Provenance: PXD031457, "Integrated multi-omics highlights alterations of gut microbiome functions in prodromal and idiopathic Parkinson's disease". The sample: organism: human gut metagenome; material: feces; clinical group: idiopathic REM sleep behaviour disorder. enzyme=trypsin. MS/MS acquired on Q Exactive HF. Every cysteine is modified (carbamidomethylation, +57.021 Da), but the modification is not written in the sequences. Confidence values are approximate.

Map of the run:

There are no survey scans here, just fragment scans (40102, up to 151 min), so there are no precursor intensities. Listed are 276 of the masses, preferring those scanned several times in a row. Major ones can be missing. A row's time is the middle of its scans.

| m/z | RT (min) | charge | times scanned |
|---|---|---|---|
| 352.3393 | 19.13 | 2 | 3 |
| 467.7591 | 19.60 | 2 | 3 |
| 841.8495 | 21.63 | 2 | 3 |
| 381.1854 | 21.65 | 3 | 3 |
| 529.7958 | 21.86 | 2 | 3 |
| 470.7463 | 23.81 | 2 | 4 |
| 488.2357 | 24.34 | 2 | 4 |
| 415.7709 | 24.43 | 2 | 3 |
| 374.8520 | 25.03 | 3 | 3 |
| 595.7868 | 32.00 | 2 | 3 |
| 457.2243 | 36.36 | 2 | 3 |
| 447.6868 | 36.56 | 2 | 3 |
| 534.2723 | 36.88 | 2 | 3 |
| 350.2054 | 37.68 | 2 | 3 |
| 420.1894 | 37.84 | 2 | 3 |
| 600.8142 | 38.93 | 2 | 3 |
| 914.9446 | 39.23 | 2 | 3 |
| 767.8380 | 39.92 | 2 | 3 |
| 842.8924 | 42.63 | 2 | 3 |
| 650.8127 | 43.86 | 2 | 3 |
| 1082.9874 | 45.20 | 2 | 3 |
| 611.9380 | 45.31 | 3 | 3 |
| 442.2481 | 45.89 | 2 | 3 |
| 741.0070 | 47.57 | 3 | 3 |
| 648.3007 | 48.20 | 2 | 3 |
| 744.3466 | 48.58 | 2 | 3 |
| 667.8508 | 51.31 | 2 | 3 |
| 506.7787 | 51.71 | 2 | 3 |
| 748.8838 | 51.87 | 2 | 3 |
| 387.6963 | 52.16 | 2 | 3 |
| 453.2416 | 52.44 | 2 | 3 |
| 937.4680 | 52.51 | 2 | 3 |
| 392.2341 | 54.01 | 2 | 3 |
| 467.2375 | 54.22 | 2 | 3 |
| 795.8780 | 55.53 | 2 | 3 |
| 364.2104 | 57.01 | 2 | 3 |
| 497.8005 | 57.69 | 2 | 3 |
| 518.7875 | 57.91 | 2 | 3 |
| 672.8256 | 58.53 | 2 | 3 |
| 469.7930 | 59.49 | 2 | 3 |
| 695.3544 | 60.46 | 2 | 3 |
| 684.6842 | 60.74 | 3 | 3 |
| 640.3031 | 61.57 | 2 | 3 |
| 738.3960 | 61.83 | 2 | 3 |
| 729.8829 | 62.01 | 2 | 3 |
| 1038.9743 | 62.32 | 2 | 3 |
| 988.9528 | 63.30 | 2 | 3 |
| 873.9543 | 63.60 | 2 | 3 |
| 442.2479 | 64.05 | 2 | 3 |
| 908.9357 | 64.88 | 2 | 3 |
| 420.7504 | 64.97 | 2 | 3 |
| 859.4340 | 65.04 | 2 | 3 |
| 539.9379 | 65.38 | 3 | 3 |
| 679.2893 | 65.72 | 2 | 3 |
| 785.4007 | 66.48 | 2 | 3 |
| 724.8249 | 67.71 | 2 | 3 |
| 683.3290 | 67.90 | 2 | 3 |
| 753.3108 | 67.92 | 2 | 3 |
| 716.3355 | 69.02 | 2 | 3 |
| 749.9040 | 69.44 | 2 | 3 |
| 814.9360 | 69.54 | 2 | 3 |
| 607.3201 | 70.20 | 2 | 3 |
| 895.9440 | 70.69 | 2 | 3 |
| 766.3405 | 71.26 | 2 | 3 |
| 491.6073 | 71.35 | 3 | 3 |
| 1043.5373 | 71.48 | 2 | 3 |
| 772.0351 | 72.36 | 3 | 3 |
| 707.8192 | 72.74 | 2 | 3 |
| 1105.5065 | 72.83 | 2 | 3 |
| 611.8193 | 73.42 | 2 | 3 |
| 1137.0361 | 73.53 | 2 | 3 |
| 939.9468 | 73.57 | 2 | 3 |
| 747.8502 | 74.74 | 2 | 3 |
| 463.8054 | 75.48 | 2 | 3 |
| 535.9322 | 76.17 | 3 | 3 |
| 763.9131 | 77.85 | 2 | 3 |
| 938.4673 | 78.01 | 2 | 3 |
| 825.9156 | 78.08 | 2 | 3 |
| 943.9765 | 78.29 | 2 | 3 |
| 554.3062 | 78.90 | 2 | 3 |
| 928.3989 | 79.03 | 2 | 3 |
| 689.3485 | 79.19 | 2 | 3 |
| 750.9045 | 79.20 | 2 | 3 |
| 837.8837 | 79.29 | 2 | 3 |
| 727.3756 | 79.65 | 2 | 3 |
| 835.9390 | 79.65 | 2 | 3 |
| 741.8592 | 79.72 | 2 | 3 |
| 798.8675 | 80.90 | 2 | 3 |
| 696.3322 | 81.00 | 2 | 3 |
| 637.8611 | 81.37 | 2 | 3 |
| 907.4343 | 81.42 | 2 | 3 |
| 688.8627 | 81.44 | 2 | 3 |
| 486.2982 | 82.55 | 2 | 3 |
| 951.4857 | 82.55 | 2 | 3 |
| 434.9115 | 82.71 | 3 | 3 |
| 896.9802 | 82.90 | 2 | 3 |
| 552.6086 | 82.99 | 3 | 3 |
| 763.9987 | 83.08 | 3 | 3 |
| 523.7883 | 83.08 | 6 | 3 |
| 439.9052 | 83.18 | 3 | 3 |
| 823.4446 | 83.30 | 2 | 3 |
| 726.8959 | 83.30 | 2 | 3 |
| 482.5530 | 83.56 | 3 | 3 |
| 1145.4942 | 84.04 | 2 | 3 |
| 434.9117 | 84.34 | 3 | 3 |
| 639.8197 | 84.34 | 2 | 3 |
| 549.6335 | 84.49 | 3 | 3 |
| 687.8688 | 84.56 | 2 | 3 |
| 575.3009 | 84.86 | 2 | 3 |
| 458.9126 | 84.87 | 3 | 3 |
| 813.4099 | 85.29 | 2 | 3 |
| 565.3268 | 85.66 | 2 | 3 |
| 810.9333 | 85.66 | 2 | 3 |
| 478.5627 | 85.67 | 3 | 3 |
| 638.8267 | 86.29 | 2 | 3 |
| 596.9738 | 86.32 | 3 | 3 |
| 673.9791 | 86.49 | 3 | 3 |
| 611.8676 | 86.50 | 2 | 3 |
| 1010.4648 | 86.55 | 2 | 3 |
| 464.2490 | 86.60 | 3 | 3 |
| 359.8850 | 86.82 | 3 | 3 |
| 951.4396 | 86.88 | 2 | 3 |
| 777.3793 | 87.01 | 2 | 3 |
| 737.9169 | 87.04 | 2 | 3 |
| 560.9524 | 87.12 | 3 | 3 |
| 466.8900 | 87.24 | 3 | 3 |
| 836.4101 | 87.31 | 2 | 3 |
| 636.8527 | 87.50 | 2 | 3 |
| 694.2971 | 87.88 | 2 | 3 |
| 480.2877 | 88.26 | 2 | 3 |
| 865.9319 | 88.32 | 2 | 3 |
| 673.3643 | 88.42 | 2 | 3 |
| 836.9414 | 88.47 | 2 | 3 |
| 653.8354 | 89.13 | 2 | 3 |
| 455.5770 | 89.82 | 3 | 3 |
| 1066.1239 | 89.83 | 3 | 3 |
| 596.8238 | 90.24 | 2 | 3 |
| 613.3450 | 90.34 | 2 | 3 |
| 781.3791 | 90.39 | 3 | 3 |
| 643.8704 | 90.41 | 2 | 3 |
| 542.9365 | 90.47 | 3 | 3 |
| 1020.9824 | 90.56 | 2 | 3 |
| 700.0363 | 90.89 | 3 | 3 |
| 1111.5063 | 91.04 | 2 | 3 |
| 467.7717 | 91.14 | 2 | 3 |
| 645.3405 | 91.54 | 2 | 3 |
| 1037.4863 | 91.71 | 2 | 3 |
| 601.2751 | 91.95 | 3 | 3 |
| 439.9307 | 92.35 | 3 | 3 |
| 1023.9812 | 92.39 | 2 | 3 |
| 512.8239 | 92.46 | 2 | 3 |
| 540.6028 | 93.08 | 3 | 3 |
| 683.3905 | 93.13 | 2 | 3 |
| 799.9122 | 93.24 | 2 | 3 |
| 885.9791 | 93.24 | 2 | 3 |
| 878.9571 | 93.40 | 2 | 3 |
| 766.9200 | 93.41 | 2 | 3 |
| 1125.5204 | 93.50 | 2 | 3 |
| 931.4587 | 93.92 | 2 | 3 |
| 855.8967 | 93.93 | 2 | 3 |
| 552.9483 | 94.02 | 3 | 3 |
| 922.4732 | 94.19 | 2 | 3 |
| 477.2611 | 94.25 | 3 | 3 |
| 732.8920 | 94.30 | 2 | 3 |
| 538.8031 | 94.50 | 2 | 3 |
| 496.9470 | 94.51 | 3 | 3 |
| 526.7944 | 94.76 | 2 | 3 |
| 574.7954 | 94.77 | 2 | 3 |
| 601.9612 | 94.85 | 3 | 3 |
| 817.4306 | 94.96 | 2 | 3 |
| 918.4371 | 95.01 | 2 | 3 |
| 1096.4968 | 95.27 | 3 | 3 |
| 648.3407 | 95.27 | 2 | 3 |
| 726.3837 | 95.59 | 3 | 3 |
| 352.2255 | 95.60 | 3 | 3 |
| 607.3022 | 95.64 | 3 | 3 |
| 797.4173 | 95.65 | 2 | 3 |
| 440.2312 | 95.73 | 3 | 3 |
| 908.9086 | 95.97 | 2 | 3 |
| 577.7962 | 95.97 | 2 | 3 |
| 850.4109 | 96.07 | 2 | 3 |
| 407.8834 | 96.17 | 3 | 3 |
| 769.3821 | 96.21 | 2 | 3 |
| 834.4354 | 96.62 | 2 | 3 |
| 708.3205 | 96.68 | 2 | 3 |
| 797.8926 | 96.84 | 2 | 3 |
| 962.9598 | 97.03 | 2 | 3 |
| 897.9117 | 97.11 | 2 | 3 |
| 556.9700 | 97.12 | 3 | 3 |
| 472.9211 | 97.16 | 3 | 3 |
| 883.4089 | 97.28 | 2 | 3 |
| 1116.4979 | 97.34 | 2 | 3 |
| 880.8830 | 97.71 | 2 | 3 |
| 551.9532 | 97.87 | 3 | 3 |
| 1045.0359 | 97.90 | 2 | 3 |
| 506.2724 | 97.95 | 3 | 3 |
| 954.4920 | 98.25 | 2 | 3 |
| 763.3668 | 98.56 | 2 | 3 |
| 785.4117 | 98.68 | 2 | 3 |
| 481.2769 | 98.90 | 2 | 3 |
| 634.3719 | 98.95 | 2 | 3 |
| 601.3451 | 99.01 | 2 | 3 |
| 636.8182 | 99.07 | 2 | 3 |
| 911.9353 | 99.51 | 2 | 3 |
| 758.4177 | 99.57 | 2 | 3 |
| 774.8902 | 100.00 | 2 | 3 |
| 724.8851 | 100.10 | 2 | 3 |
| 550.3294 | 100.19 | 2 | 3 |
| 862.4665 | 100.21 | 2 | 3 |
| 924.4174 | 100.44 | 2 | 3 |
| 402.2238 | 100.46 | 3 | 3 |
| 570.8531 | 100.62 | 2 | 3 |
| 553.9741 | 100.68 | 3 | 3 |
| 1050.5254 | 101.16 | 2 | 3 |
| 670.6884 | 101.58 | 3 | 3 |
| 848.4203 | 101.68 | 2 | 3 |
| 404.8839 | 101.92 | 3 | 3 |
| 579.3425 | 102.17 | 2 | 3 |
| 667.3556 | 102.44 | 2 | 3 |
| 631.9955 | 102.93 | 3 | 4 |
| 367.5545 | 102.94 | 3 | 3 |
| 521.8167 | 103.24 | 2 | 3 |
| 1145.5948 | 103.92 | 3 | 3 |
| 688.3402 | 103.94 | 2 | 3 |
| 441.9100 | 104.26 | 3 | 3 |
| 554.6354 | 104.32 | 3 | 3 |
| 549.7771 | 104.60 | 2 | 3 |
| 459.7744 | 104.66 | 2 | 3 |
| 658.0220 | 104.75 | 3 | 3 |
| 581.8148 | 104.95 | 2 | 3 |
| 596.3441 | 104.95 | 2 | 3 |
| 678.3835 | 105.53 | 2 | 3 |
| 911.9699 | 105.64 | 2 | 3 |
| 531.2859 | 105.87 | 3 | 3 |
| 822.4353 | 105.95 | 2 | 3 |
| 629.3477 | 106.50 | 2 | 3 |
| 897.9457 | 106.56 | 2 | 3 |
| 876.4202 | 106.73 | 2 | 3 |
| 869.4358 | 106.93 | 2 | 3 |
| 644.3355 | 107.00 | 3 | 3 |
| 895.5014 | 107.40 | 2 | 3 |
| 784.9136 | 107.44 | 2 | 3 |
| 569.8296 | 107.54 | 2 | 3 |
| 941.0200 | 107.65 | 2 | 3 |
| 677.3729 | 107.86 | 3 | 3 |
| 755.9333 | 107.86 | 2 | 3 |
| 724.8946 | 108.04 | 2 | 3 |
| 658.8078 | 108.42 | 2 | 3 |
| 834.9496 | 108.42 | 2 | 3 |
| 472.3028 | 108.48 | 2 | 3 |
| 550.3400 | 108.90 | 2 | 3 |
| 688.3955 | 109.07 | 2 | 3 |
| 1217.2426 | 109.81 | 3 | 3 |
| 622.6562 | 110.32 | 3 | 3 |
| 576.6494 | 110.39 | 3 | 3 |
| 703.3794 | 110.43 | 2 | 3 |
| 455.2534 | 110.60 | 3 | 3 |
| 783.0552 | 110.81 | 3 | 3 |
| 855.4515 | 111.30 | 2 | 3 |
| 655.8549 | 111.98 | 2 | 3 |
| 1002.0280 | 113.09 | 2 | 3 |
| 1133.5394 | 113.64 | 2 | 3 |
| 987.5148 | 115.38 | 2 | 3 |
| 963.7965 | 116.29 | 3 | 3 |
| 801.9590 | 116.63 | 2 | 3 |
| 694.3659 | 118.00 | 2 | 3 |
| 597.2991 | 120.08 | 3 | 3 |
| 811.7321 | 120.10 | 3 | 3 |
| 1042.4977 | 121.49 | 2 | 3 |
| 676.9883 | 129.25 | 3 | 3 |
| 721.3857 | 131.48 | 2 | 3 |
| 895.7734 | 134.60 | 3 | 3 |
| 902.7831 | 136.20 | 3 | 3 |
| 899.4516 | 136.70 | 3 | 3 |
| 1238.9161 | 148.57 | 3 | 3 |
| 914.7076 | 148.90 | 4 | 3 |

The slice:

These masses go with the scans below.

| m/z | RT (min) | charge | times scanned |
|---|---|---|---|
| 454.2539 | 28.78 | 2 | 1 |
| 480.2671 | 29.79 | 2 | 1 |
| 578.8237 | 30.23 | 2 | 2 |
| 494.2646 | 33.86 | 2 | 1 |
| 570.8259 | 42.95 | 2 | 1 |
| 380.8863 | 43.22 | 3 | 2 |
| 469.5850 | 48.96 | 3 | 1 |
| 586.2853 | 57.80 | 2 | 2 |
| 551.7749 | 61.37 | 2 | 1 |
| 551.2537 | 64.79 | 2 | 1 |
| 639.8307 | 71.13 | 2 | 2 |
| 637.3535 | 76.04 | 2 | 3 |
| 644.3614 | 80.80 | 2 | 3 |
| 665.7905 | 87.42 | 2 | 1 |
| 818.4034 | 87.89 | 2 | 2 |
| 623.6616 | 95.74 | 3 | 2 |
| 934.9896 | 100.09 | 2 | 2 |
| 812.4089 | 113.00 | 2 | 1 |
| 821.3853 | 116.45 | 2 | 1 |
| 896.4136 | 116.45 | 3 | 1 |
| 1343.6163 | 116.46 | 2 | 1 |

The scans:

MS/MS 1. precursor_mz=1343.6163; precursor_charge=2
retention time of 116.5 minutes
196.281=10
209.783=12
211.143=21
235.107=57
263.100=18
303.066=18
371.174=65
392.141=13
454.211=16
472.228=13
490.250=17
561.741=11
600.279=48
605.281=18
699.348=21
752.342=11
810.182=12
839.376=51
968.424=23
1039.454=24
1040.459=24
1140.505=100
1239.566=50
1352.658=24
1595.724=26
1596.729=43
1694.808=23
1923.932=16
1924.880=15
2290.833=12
Best match: DFEPLCTQVNEIVTAESFDDVEK isolated at M+1 (99%)
Marked peaks: {"internal-PL": 211.143, "a2": 235.107, "b2": 263.100, "internal-PLC": 371.174, "b3": 392.141, "y4": 490.250, "internal-PLCTQ": 600.279, "y5": 605.281, "internal-PLCTQV": 699.348, "y6": 752.342, "y7": 839.376, "y8": 968.424, "y9": 1039.454, "y9+i": 1040.459, "y10": 1140.505, "y11": 1239.566, "y12": 1352.658, "y14": 1595.724, "y14+i": 1596.729, "y15": 1694.808, "y17": 1923.932}

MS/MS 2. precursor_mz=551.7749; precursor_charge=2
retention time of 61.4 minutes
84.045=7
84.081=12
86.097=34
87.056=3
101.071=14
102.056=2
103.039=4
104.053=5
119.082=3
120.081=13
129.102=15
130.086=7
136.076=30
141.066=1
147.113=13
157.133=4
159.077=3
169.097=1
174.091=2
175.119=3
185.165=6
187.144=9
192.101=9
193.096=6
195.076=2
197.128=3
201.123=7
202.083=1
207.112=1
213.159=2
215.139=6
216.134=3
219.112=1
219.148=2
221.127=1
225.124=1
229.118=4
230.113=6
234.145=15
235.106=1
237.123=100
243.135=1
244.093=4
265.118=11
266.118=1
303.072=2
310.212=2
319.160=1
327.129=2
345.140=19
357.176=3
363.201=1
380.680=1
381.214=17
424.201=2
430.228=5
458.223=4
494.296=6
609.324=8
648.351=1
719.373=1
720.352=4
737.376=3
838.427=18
Best match: TYTQDIFSK (99%)
Marked peaks: {"imm(Q-NH3)": 84.045, "imm(K-NH3)": 84.081, "imm(L/I)": 86.097, "imm(Q)": 101.071, "imm(F)": 120.081, "y1-H2O": 129.102, "y1-NH3": 130.086, "imm(Y)": 136.076, "y1": 147.113, "internal-DI-CO": 201.123, "internal-FS-CO": 207.112, "y2-H2O": 216.134, "internal-DI": 229.118, "internal-TQ": 230.113, "y2": 234.145, "internal-FS": 235.106, "a2": 237.123, "internal-QD": 244.093, "b2": 265.118, "internal-TQD-H2O": 327.129, "internal-TQD": 345.140, "internal-QDI": 357.176, "y3-H2O": 363.201, "y3": 381.214, "internal-TQDI": 458.223, "y4": 494.296, "y5": 609.324, "y6-H2O": 719.373, "y6-NH3": 720.352, "y6": 737.376, "y7": 838.427}

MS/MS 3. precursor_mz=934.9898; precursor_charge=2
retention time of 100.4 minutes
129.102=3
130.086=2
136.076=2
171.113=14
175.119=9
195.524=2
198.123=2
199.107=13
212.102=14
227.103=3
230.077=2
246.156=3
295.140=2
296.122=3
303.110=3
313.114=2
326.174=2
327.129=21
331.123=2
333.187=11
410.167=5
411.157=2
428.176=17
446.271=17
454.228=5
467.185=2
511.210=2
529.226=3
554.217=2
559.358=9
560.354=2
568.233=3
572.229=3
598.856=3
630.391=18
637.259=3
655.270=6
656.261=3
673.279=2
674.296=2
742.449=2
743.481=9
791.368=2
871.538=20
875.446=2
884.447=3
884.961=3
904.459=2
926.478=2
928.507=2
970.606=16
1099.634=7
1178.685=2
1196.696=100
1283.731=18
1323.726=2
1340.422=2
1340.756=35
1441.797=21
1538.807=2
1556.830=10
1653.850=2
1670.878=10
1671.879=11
Best match: TPNDTGSPEVQIAILSAR (99%)
Marked peaks: {"a2": 171.113, "y1": 175.119, "b2": 199.107, "internal-PN": 212.102, "internal-PE": 227.103, "internal-ND": 230.077, "y2": 246.156, "b3-H2O": 295.140, "b3-NH3": 296.122, "internal-NDT-H2O": 313.114, "internal-PEV": 326.174, "internal-PND": 327.129, "internal-NDT": 331.123, "y3": 333.187, "b4-H2O": 410.167, "b4-NH3": 411.157, "b4": 428.176, "y4": 446.271, "internal-PEVQ": 454.228, "b5-H2O": 511.210, "b5": 529.226, "y5": 559.358, "b6-H2O": 568.233, "internal-PNDTGS": 572.229, "y11(2+)": 598.856, "y6": 630.391, "b7-H2O": 655.270, "b7-NH3": 656.261, "b7": 673.279, "y7": 743.481, "y8": 871.538, "y17-H2O(2+)": 875.446, "precursor-NH3(2+)": 926.478, "y9": 970.606, "y10": 1099.634, "y11-H2O": 1178.685, "y11": 1196.696, "y12": 1283.731, "y13-NH3": 1323.726, "y13": 1340.756, "y14": 1441.797, "y15-H2O": 1538.807, "y15": 1556.830, "y16-NH3": 1653.850, "y16": 1670.878, "y16+i": 1671.879}

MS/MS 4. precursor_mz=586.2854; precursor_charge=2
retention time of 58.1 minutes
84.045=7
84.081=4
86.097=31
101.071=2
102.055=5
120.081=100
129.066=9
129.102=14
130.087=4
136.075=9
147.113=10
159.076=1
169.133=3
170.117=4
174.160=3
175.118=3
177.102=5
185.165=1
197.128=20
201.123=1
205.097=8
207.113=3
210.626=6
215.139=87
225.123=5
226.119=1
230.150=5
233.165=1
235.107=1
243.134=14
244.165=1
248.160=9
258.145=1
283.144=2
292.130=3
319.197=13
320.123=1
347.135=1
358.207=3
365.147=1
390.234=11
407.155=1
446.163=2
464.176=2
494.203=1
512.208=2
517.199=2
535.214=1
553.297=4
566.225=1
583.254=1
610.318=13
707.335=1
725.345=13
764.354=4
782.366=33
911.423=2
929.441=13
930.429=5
Best match: EIFGDGYAATK (99%)
Marked peaks: {"imm(E-H2O)": 84.045, "imm(K-NH3)": 84.081, "imm(L/I)": 86.097, "a1": 102.055, "imm(F)": 120.081, "y1-H2O": 129.102, "y1-NH3": 130.087, "imm(Y)": 136.075, "y1": 147.113, "internal-FG-CO": 177.102, "internal-FG": 205.097, "internal-YA-CO": 207.113, "a2": 215.139, "b2-H2O": 225.123, "y2-H2O": 230.150, "internal-YA": 235.107, "b2": 243.134, "y2": 248.160, "internal-GYA": 292.130, "y3": 319.197, "internal-FGD": 320.123, "y4": 390.234, "internal-DGYA": 407.155, "y5": 553.297, "y6": 610.318, "y7-H2O": 707.335, "y7": 725.345, "y8-H2O": 764.354, "y8": 782.366, "y9-H2O": 911.423, "y9": 929.441}

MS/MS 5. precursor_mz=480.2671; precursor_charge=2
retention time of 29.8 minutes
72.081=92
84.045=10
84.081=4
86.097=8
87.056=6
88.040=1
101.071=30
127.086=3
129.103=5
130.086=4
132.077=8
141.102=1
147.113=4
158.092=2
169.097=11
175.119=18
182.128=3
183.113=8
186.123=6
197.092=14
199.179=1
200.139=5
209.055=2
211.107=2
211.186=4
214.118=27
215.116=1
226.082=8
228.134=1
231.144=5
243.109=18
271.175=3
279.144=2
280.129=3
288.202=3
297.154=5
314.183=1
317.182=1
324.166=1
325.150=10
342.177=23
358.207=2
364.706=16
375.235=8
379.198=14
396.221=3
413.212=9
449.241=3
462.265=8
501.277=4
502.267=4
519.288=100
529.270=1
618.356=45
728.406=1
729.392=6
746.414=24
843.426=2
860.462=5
Best match: VNQVGSSLR (99%)
Marked peaks: {"imm(V)": 72.081, "imm(Q-NH3)": 84.045, "imm(L/I)": 86.097, "imm(N)": 87.056, "imm(Q)": 101.071, "y1-NH3": 158.092, "y1": 175.119, "a2": 186.123, "b2-NH3": 197.092, "internal-QV-CO": 200.139, "b2": 214.118, "internal-NQ-CO": 215.116, "internal-QV": 228.134, "internal-NQ": 243.109, "y2-NH3": 271.175, "y2": 288.202, "a3": 314.183, "b3-H2O": 324.166, "b3-NH3": 325.150, "b3": 342.177, "y3-NH3": 358.207, "y7-H2O(2+)": 364.706, "y3": 375.235, "y4": 462.265, "y5-H2O": 501.277, "y5": 519.288, "y6": 618.356, "y7-H2O": 728.406, "y7-NH3": 729.392, "y7": 746.414, "y8-NH3": 843.426, "y8": 860.462}

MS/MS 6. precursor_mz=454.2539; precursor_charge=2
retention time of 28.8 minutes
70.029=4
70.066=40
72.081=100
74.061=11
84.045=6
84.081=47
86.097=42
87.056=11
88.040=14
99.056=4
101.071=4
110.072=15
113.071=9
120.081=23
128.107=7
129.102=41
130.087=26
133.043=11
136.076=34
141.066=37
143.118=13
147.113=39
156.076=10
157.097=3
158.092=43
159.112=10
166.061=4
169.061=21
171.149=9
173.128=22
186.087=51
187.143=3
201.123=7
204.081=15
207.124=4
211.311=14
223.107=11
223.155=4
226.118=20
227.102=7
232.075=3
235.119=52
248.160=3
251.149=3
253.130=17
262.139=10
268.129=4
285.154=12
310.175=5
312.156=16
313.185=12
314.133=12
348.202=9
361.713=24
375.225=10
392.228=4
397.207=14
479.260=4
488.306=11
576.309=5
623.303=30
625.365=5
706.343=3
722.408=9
Best match: ANPHILDK (90%)
Marked peaks: {"imm(P)": 70.066, "imm(K-NH3)": 84.081, "imm(L/I)": 86.097, "imm(N)": 87.056, "imm(D)": 88.040, "imm(H)": 110.072, "y1-H2O": 129.102, "y1-NH3": 130.087, "y1": 147.113, "a2": 158.092, "b2-NH3": 169.061, "b2": 186.087, "y2": 262.139, "y5(2+)": 313.185, "internal-PHI": 348.202, "y6(2+)": 361.713, "y3": 375.225, "internal-HILD": 479.260, "y4": 488.306, "internal-PHILD": 576.309, "y5": 625.365, "y6": 722.408}

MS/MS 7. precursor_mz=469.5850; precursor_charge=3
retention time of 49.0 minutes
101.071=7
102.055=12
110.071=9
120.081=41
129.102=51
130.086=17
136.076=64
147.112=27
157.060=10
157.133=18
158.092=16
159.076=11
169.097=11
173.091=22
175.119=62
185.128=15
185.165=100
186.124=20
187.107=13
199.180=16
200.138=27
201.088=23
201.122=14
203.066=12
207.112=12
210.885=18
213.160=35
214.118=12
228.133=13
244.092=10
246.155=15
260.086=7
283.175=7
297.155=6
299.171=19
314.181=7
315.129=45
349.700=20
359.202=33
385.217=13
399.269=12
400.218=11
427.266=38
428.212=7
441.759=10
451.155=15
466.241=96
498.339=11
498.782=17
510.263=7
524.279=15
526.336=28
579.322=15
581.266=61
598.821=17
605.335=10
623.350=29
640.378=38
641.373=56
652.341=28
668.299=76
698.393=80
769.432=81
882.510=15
Best match: KGQIVNVSDGYAR (99%)
Marked peaks: {"imm(Q)": 101.071, "imm(Y)": 136.076, "y1-NH3": 158.092, "b2-NH3": 169.097, "y1": 175.119, "b2": 186.124, "y2": 246.155, "internal-SDG": 260.086, "b3-NH3": 297.155, "internal-GQI": 299.171, "b3": 314.181, "a4": 399.269, "internal-VNVS": 400.218, "b4": 427.266, "y4": 466.241, "a5": 498.339, "b5": 526.336, "y5": 581.266, "b6-NH3": 623.350, "b6": 640.378, "y6": 668.299}

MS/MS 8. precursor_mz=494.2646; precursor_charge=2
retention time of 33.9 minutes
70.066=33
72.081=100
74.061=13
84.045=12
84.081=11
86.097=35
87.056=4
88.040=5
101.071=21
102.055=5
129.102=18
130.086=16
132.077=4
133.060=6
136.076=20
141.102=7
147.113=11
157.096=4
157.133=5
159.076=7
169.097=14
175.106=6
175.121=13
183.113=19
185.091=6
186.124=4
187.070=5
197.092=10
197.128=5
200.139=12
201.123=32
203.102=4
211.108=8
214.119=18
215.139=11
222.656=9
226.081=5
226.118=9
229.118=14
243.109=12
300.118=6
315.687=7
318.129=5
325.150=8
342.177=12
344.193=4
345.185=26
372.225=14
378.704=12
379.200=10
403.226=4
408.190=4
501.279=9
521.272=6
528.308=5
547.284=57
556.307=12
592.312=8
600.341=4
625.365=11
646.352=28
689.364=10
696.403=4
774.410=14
Against scan 5, the neutral mass is about 27.99 Da heavier. Shared peaks include scan 5's b2, b3 and y1. Moved by the same mass: scan 5's y3 to 403.226, y5 to 547.284, y6 to 646.352, y7 to 774.410.
Best match: VNQVGSS[+27.9949]LR (55%); or VNQVGS[+27.9949]SLR (30%)
Marked peaks (top candidate): {"imm(V)": 72.081, "imm(Q-NH3)": 84.045, "imm(L/I)": 86.097, "imm(N)": 87.056, "imm(Q)": 101.071, "y1": 175.121, "a2": 186.124, "b2-NH3": 197.092, "b2": 214.119, "b3-NH3": 325.150, "b3": 342.177, "y7-H2O(2+)": 378.704, "y3": 403.226, "y5": 547.284, "y6": 646.352, "y7": 774.410}

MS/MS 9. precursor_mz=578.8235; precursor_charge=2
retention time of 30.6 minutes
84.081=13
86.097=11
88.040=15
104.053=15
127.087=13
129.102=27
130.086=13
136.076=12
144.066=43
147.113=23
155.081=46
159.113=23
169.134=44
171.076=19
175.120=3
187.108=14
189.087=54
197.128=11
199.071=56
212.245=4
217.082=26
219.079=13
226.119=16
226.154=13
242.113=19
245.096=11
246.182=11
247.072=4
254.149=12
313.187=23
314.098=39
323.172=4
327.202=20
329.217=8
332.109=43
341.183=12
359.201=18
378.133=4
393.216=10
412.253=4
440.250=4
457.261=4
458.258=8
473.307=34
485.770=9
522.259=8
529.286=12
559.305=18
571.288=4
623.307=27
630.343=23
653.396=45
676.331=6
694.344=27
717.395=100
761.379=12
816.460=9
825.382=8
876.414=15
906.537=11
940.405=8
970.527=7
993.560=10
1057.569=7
Best match: VSGPVPM[+15.9949]PTKK (99%)
Marked peaks: {"imm(K-NH3)": 84.081, "imm(M)": 104.053, "y1-H2O": 129.102, "y1-NH3": 130.086, "y1": 147.113, "a2": 159.113, "b2": 187.108, "b3-H2O": 226.119, "internal-SGP": 242.113, "internal-GPV": 254.149, "a4": 313.187, "b4-H2O": 323.172, "y6-CH4SO(2+)": 327.202, "b4": 341.183, "y6(2+)": 359.201, "a5": 412.253, "b5": 440.250, "y8(2+)": 457.261, "y4": 473.307, "y9(2+)": 485.770, "y10(2+)": 529.286, "internal-PM[+15.9949]PTK": 571.288, "y6-CH4SO": 653.396, "y6": 717.395, "y7": 816.460, "y9-CH4SO": 906.537, "y10": 1057.569}

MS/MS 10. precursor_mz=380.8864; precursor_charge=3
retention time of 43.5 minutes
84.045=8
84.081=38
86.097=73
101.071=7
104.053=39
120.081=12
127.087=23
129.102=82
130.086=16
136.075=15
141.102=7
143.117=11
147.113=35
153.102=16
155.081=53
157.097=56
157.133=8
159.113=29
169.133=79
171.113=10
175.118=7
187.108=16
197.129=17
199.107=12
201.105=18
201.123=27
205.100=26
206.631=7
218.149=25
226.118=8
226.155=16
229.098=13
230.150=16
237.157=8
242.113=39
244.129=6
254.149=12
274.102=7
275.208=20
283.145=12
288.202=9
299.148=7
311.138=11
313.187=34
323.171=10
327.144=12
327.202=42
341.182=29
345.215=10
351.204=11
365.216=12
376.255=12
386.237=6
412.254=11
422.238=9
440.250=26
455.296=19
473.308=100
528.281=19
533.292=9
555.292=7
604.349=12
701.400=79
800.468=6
Compared with scan 9, the neutral mass is about 16.00 Da lighter. The peaks in common include scan 9's b2, b4, b5, y1 and y4. Shifted by that mass, divided by the ion's charge: that scan's y6 to 701.400, y6(2+) to 351.204, y7 to 800.468.
Best match: VSGPVPMPTKK (99%)
Marked peaks: {"imm(K-NH3)": 84.081, "imm(M)": 104.053, "y1-H2O": 129.102, "y1-NH3": 130.086, "y1": 147.113, "a2": 159.113, "b2": 187.108, "b3-H2O": 226.118, "y4(2+)": 237.157, "internal-SGP": 242.113, "b3": 244.129, "internal-GPV": 254.149, "y2": 275.208, "a4": 313.187, "b4-H2O": 323.171, "internal-PTK": 327.202, "b4": 341.182, "y6(2+)": 351.204, "y3": 376.255, "a5": 412.254, "b5-H2O": 422.238, "b5": 440.250, "y4-H2O": 455.296, "y4": 473.308, "internal-PMPTK": 555.292, "y5": 604.349, "y6": 701.400, "y7": 800.468}

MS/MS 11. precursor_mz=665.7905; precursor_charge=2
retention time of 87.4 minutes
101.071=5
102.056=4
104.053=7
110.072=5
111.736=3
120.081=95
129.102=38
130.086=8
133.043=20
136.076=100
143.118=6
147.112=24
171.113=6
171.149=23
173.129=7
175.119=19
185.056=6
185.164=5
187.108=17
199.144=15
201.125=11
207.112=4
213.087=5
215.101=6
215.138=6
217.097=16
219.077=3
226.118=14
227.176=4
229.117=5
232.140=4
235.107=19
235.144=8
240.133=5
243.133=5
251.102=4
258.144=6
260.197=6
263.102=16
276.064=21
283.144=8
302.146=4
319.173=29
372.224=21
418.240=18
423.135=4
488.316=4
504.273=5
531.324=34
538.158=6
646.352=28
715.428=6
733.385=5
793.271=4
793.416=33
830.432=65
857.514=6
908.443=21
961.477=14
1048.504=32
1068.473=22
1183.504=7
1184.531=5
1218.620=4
Best match: FDCDFDLVSGR (99%)
Marked peaks: {"imm(F)": 120.081, "imm(C(cam))": 133.043, "y1": 175.119, "y2": 232.140, "a2": 235.107, "b2": 263.102, "y3-NH3": 302.146, "y3": 319.173, "y4": 418.240, "b3": 423.135, "y5": 531.324, "b4": 538.158, "y6": 646.352, "y7": 793.416, "y8": 908.443, "y9": 1068.473, "y10": 1183.504}

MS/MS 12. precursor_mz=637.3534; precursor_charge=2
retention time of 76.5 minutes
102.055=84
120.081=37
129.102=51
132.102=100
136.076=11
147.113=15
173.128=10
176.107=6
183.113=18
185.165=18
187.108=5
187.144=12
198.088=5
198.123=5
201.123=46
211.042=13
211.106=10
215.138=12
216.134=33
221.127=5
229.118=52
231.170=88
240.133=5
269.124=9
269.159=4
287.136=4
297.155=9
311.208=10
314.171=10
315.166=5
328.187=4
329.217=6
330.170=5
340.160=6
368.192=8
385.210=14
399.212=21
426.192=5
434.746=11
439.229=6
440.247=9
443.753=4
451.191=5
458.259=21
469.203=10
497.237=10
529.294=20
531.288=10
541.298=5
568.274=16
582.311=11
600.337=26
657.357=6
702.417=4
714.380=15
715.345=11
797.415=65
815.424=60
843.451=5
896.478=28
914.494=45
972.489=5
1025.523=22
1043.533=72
Best match: SKIEAAGGTVEVI (99%)
Marked peaks: {"imm(E)": 102.055, "y1": 132.102, "internal-TV-CO": 173.128, "internal-TV-H2O": 183.113, "b2-H2O": 198.123, "internal-TV": 201.123, "internal-VE-H2O": 211.106, "b2": 216.134, "internal-VE": 229.118, "y2": 231.170, "internal-AGGT": 287.136, "b3-H2O": 311.208, "internal-IEA": 314.171, "internal-GGTV": 315.166, "internal-VEV": 328.187, "b3": 329.217, "internal-IEAA": 385.210, "b9-H2O(2+)": 399.212, "b4-H2O": 440.247, "b4": 458.259, "b5": 529.294, "b6": 600.337, "b7": 657.357, "b8": 714.380, "b9-H2O": 797.415, "b9": 815.424, "b10-H2O": 896.478, "b10": 914.494, "b11-H2O": 1025.523, "b11": 1043.533}

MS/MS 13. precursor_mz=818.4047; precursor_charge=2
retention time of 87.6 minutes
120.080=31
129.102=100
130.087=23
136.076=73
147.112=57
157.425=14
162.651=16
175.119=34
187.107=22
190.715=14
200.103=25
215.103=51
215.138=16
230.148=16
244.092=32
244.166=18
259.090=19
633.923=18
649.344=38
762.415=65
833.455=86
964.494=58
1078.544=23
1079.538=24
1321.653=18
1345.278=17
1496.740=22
Best match: VDVDQNMALAQQFR isolated at M+1 (99%)
Marked peaks: {"imm(F)": 120.080, "y1": 175.119, "a2": 187.107, "internal-AQ": 200.103, "b2": 215.103, "internal-DQ": 244.092, "y5": 649.344, "y6": 762.415, "y7": 833.455, "y8": 964.494, "y9": 1078.544, "y9+i": 1079.538, "y11": 1321.653}

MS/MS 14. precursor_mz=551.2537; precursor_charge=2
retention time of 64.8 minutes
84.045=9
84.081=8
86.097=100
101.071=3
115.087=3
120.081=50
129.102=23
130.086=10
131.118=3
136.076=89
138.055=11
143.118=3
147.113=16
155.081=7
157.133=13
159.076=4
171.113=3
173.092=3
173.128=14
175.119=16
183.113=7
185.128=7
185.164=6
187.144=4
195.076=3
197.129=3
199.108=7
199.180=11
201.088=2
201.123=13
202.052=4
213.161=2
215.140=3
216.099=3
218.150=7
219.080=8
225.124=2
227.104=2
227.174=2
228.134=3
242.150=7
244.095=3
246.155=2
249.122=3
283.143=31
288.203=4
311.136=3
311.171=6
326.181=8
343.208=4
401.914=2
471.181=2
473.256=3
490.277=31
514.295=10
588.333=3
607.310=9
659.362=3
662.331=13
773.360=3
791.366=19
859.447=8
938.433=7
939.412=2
Best match: YFEGDFPAR (99%)
Marked peaks: {"imm(E-H2O)": 84.045, "imm(F)": 120.081, "imm(Y)": 136.076, "y1": 175.119, "y2": 246.155, "a2": 283.143, "b2": 311.136, "y3-NH3": 326.181, "y3": 343.208, "y4-NH3": 473.256, "y4": 490.277, "y6": 662.331, "y7-H2O": 773.360, "y7": 791.366, "y8": 938.433}

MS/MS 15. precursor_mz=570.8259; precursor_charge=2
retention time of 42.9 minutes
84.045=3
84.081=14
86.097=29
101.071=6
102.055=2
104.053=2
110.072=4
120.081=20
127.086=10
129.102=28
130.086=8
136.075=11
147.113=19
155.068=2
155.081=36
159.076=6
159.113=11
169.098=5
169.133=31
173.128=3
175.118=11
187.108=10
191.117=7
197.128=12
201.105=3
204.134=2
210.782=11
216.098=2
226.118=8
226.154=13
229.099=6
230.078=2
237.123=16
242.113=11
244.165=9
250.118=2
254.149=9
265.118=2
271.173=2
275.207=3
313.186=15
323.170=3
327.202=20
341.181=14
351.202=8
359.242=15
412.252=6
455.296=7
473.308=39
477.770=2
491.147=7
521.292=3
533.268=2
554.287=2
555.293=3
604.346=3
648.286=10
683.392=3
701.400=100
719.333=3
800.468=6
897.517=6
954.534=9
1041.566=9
Same neutral mass as scan 10, at another charge. The peaks in common include that scan's b4, y1, y2, y4, y5, y6, y6(2+) and y7.
Best match: VSGPVPMPTKK (99%)
Marked peaks: {"imm(K-NH3)": 84.081, "imm(M)": 104.053, "internal-GP-CO": 127.086, "y1-H2O": 129.102, "y1-NH3": 130.086, "y1": 147.113, "internal-GP": 155.081, "a2": 159.113, "b2-H2O": 169.098, "internal-PV-CO": 169.133, "b2": 187.108, "internal-PV": 197.128, "internal-PM-CO": 201.105, "b3-H2O": 226.118, "internal-PM": 229.099, "internal-SGP": 242.113, "internal-GPV": 254.149, "y2": 275.207, "a4": 313.186, "b4-H2O": 323.170, "internal-PTK": 327.202, "b4": 341.181, "y6(2+)": 351.202, "y4-H2O": 455.296, "y4": 473.308, "y9(2+)": 477.770, "y10(2+)": 521.292, "internal-PMPTK": 555.293, "y5": 604.346, "y6-H2O": 683.392, "y6": 701.400, "y7": 800.468, "y8": 897.517, "y9": 954.534, "y10": 1041.566}

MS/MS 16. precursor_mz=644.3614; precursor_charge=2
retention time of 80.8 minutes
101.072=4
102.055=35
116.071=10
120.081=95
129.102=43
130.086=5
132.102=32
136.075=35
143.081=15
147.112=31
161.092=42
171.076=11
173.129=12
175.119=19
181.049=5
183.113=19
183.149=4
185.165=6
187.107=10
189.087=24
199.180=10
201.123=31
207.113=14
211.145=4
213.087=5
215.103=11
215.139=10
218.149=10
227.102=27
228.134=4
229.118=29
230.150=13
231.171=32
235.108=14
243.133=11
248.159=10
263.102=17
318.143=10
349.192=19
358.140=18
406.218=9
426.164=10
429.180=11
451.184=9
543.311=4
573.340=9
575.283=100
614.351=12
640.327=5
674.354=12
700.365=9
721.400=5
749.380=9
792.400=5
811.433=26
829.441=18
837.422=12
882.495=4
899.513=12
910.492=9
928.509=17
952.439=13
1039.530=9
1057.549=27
Compared with scan 12, the neutral mass is about 14.02 Da heavier. Shared peaks include scan 12's y1 and y2. Shifted by that mass: scan 12's b2 to 230.150, b5 to 543.311, b6 to 614.351, b9 to 829.441, b10 to 928.509.
Best match: SK[+14.0157]IEAAGGTVEVI (65%); or SKIE[+14.0157]AAGGTVEVI (20%)
Marked peaks (top candidate): {"imm(E)": 102.055, "y1": 132.102, "b2": 230.150, "y2": 231.171, "b9-H2O(2+)": 406.218, "b5": 543.311, "b6": 614.351, "b9-H2O": 811.433, "b9": 829.441, "b10-H2O": 910.492, "b10": 928.509, "b11": 1057.549}

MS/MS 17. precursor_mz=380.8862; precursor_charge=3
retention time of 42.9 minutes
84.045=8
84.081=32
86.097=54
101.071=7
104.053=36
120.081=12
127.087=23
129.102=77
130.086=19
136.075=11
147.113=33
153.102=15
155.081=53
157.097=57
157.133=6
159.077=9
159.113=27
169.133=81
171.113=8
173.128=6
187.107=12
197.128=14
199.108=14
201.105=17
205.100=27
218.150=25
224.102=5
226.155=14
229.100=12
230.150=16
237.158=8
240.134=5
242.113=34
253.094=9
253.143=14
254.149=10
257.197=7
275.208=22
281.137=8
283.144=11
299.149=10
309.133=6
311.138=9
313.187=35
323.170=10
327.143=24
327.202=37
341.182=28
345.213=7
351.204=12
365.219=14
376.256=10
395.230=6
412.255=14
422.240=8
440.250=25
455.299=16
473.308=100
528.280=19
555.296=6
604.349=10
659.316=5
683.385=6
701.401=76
Same neutral mass as scan 15, at another charge and at about the same time. Shared peaks include that scan's b2, b4, y1, y2, y4, y5, y6 and y6(2+).
Best match: VSGPVPMPTKK (99%)
Marked peaks: {"imm(K-NH3)": 84.081, "imm(M)": 104.053, "y1-H2O": 129.102, "y1-NH3": 130.086, "y1": 147.113, "a2": 159.113, "b2": 187.107, "internal-SGP-H2O": 224.102, "y4(2+)": 237.158, "internal-SGP": 242.113, "internal-GPV": 254.149, "y2-H2O": 257.197, "y2": 275.208, "a4": 313.187, "b4-H2O": 323.170, "internal-PTK": 327.202, "b4": 341.182, "y6(2+)": 351.204, "y3": 376.256, "a5": 412.255, "b5-H2O": 422.240, "b5": 440.250, "y4-H2O": 455.299, "y4": 473.308, "internal-PMPTK": 555.296, "y5": 604.349, "y6-H2O": 683.385, "y6": 701.401}

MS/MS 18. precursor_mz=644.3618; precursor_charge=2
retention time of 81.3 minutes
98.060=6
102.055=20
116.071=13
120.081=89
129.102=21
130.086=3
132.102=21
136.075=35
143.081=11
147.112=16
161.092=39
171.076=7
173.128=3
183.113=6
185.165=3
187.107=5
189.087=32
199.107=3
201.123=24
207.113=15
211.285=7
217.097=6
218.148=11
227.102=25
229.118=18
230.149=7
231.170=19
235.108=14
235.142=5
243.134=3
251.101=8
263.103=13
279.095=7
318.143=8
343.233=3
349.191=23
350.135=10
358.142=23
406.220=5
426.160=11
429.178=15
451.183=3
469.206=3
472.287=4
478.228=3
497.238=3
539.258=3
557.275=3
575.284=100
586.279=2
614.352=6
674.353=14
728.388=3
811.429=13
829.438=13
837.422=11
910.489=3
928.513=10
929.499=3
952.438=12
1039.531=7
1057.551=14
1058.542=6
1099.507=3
Best match: SK[+14.0157]IEAAGGTVEVI (35%)
Marked peaks: {"imm(E)": 102.055, "y1": 132.102, "b2": 230.149, "y2": 231.170, "b3": 343.233, "b9-H2O(2+)": 406.220, "b6": 614.352, "b8": 728.388, "b9-H2O": 811.429, "b9": 829.438, "b10-H2O": 910.489, "b10": 928.513, "b11-H2O": 1039.531, "b11": 1057.551}

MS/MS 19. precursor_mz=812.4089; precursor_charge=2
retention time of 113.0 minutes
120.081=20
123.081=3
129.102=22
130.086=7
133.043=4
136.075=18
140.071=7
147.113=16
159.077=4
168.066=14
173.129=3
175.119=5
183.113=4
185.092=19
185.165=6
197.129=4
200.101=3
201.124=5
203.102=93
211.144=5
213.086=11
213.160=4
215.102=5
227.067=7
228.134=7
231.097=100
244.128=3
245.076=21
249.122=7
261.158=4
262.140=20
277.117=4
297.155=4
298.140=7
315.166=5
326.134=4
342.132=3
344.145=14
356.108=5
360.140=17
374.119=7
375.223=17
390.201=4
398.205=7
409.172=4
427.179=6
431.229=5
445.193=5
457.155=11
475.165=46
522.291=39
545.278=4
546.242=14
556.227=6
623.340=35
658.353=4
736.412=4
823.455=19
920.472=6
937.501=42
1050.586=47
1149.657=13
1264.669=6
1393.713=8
Best match: TEEDVINSLTFLDK (99%)
Marked peaks: {"imm(F)": 120.081, "y1-H2O": 129.102, "y1-NH3": 130.086, "y1": 147.113, "internal-SL-CO": 173.129, "internal-SL-H2O": 183.113, "internal-VI-CO": 185.165, "internal-SL": 201.124, "a2": 203.102, "b2-H2O": 213.086, "internal-VI": 213.160, "internal-DV": 215.102, "internal-ED-H2O": 227.067, "internal-IN": 228.134, "b2": 231.097, "y2-H2O": 244.128, "internal-ED": 245.076, "internal-TF": 249.122, "internal-FL": 261.158, "y2": 262.140, "internal-INS-H2O": 297.155, "internal-INS": 315.166, "internal-EDV-H2O": 326.134, "b3-H2O": 342.132, "internal-EDV": 344.145, "internal-EED-H2O": 356.108, "b3": 360.140, "internal-EED": 374.119, "y3": 375.223, "b4-H2O": 457.155, "b4": 475.165, "y4": 522.291, "b5-H2O": 556.227, "y5": 623.340, "y6": 736.412, "y7": 823.455, "y8-NH3": 920.472, "y8": 937.501, "y9": 1050.586, "y10": 1149.657, "y11": 1264.669, "y12": 1393.713}

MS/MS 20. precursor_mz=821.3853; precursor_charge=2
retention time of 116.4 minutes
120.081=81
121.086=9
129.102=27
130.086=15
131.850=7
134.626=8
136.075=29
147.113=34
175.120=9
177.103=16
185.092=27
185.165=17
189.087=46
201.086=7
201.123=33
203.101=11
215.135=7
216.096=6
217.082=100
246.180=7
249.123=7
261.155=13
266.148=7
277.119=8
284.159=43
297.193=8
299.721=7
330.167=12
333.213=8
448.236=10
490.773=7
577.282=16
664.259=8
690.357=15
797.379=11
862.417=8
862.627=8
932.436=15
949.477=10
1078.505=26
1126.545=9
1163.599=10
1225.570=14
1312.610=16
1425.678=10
Best match: SELSFEQMLEDSVK (99%)
Marked peaks: {"imm(F)": 120.081, "y1-H2O": 129.102, "y1-NH3": 130.086, "y1": 147.113, "a2": 189.087, "internal-LS": 201.123, "b2": 217.082, "y2": 246.180, "internal-FE-CO": 249.123, "internal-FE": 277.119, "b3": 330.167, "y3": 333.213, "y4": 448.236, "y5": 577.282, "y6": 690.357, "y8-NH3": 932.436, "y8": 949.477, "y9": 1078.505, "y10": 1225.570, "y11": 1312.610, "y12": 1425.678}

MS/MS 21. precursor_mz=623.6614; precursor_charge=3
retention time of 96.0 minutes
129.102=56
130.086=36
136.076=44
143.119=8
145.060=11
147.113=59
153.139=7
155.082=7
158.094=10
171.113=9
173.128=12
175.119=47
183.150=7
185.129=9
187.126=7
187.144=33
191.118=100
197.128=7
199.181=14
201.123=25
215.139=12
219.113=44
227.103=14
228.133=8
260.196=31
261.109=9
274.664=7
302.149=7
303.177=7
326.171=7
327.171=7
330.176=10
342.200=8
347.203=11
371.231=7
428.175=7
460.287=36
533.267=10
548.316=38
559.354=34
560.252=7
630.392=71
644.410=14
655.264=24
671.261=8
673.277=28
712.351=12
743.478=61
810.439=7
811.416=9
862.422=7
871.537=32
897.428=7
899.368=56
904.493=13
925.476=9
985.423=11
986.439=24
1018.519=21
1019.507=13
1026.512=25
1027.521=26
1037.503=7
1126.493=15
The same neutral mass as scan 3, in a different charge state, but 4 min earlier. Shared peaks include that scan's b4, b7, y1, y5, y6, y7 and y8.
Best match: TPNDTGSPEVQIAILSAR (90%)
Marked peaks: {"y1-NH3": 158.094, "a2": 171.113, "y1": 175.119, "internal-PEV": 326.171, "b4": 428.175, "y5": 559.354, "y6": 630.392, "b7-H2O": 655.264, "b7": 673.277, "y7": 743.478, "y8": 871.537, "b9": 899.368, "b11": 1126.493}

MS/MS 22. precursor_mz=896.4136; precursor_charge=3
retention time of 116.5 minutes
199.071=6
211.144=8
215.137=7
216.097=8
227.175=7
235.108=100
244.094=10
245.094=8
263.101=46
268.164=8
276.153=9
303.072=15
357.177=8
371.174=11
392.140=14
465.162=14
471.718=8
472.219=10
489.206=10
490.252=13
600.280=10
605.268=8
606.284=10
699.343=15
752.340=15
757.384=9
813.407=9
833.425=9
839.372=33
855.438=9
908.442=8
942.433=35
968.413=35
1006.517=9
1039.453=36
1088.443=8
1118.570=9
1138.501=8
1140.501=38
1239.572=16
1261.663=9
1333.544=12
Best match: DFEPLCTQVNEIVTAESFDDVEK isolated at M+2 (98%)
Marked peaks: {"internal-PL": 211.144, "internal-NE-CO": 216.097, "a2": 235.108, "internal-NE": 244.094, "b2-H2O": 245.094, "b2": 263.101, "y2": 276.153, "internal-NEI": 357.177, "internal-PLC": 371.174, "b3": 392.140, "internal-SFDD": 465.162, "internal-PLCT": 472.219, "internal-CTQV": 489.206, "y4": 490.252, "internal-PLCTQ": 600.280, "y5": 605.268, "internal-PLCTQV": 699.343, "y6": 752.340, "y7": 839.372, "y8": 968.413, "y9": 1039.453, "y10": 1140.501, "y11": 1239.572}

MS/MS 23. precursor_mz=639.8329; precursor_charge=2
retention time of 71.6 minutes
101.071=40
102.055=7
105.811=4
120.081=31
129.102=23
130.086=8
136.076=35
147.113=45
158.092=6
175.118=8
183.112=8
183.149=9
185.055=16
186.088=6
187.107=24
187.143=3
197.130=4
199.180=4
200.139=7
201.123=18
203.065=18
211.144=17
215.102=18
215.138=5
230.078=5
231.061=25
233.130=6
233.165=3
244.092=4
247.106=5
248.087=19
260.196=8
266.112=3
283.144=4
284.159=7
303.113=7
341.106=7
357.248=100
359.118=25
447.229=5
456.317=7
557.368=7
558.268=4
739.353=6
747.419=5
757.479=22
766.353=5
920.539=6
Best match: DDQYTVTVPLK (99%)
Marked peaks: {"imm(Q)": 101.071, "y1-H2O": 129.102, "y1-NH3": 130.086, "imm(Y)": 136.076, "y1": 147.113, "internal-TV-H2O": 183.112, "internal-PL-CO": 183.149, "internal-VP": 197.130, "internal-TV": 201.123, "a2": 203.065, "internal-PL": 211.144, "b2": 231.061, "internal-DQ": 244.092, "y2": 260.196, "b3-H2O": 341.106, "y3": 357.248, "b3": 359.118, "y4": 456.317, "y5": 557.368, "y7": 757.479, "y8": 920.539}

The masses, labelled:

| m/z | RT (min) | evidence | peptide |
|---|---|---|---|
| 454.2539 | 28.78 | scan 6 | ANPHILDK |
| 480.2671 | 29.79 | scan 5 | VNQVGSSLR |
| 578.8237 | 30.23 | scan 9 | VSGPVPM[+15.9949]PTKK |
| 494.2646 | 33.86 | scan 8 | VNQVGSS[+27.9949]LR (site uncertain) |
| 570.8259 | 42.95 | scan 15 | VSGPVPMPTKK |
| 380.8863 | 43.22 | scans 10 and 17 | VSGPVPMPTKK |
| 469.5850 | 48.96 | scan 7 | KGQIVNVSDGYAR |
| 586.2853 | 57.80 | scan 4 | EIFGDGYAATK |
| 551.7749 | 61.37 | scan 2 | TYTQDIFSK |
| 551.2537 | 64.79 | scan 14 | YFEGDFPAR |
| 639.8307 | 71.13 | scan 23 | DDQYTVTVPLK |
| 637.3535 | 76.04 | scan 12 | SKIEAAGGTVEVI |
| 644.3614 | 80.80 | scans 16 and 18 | SK[+14.0157]IEAAGGTVEVI (site uncertain) |
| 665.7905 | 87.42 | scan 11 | FDCDFDLVSGR |
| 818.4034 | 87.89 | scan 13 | VDVDQNMALAQQFR isolated at M+1 |
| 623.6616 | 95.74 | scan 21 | TPNDTGSPEVQIAILSAR |
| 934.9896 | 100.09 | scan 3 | TPNDTGSPEVQIAILSAR |
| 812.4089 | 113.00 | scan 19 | TEEDVINSLTFLDK |
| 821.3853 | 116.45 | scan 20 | SELSFEQMLEDSVK |
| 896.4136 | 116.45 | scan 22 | DFEPLCTQVNEIVTAESFDDVEK isolated at M+2 |
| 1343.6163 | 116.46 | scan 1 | DFEPLCTQVNEIVTAESFDDVEK isolated at M+1 |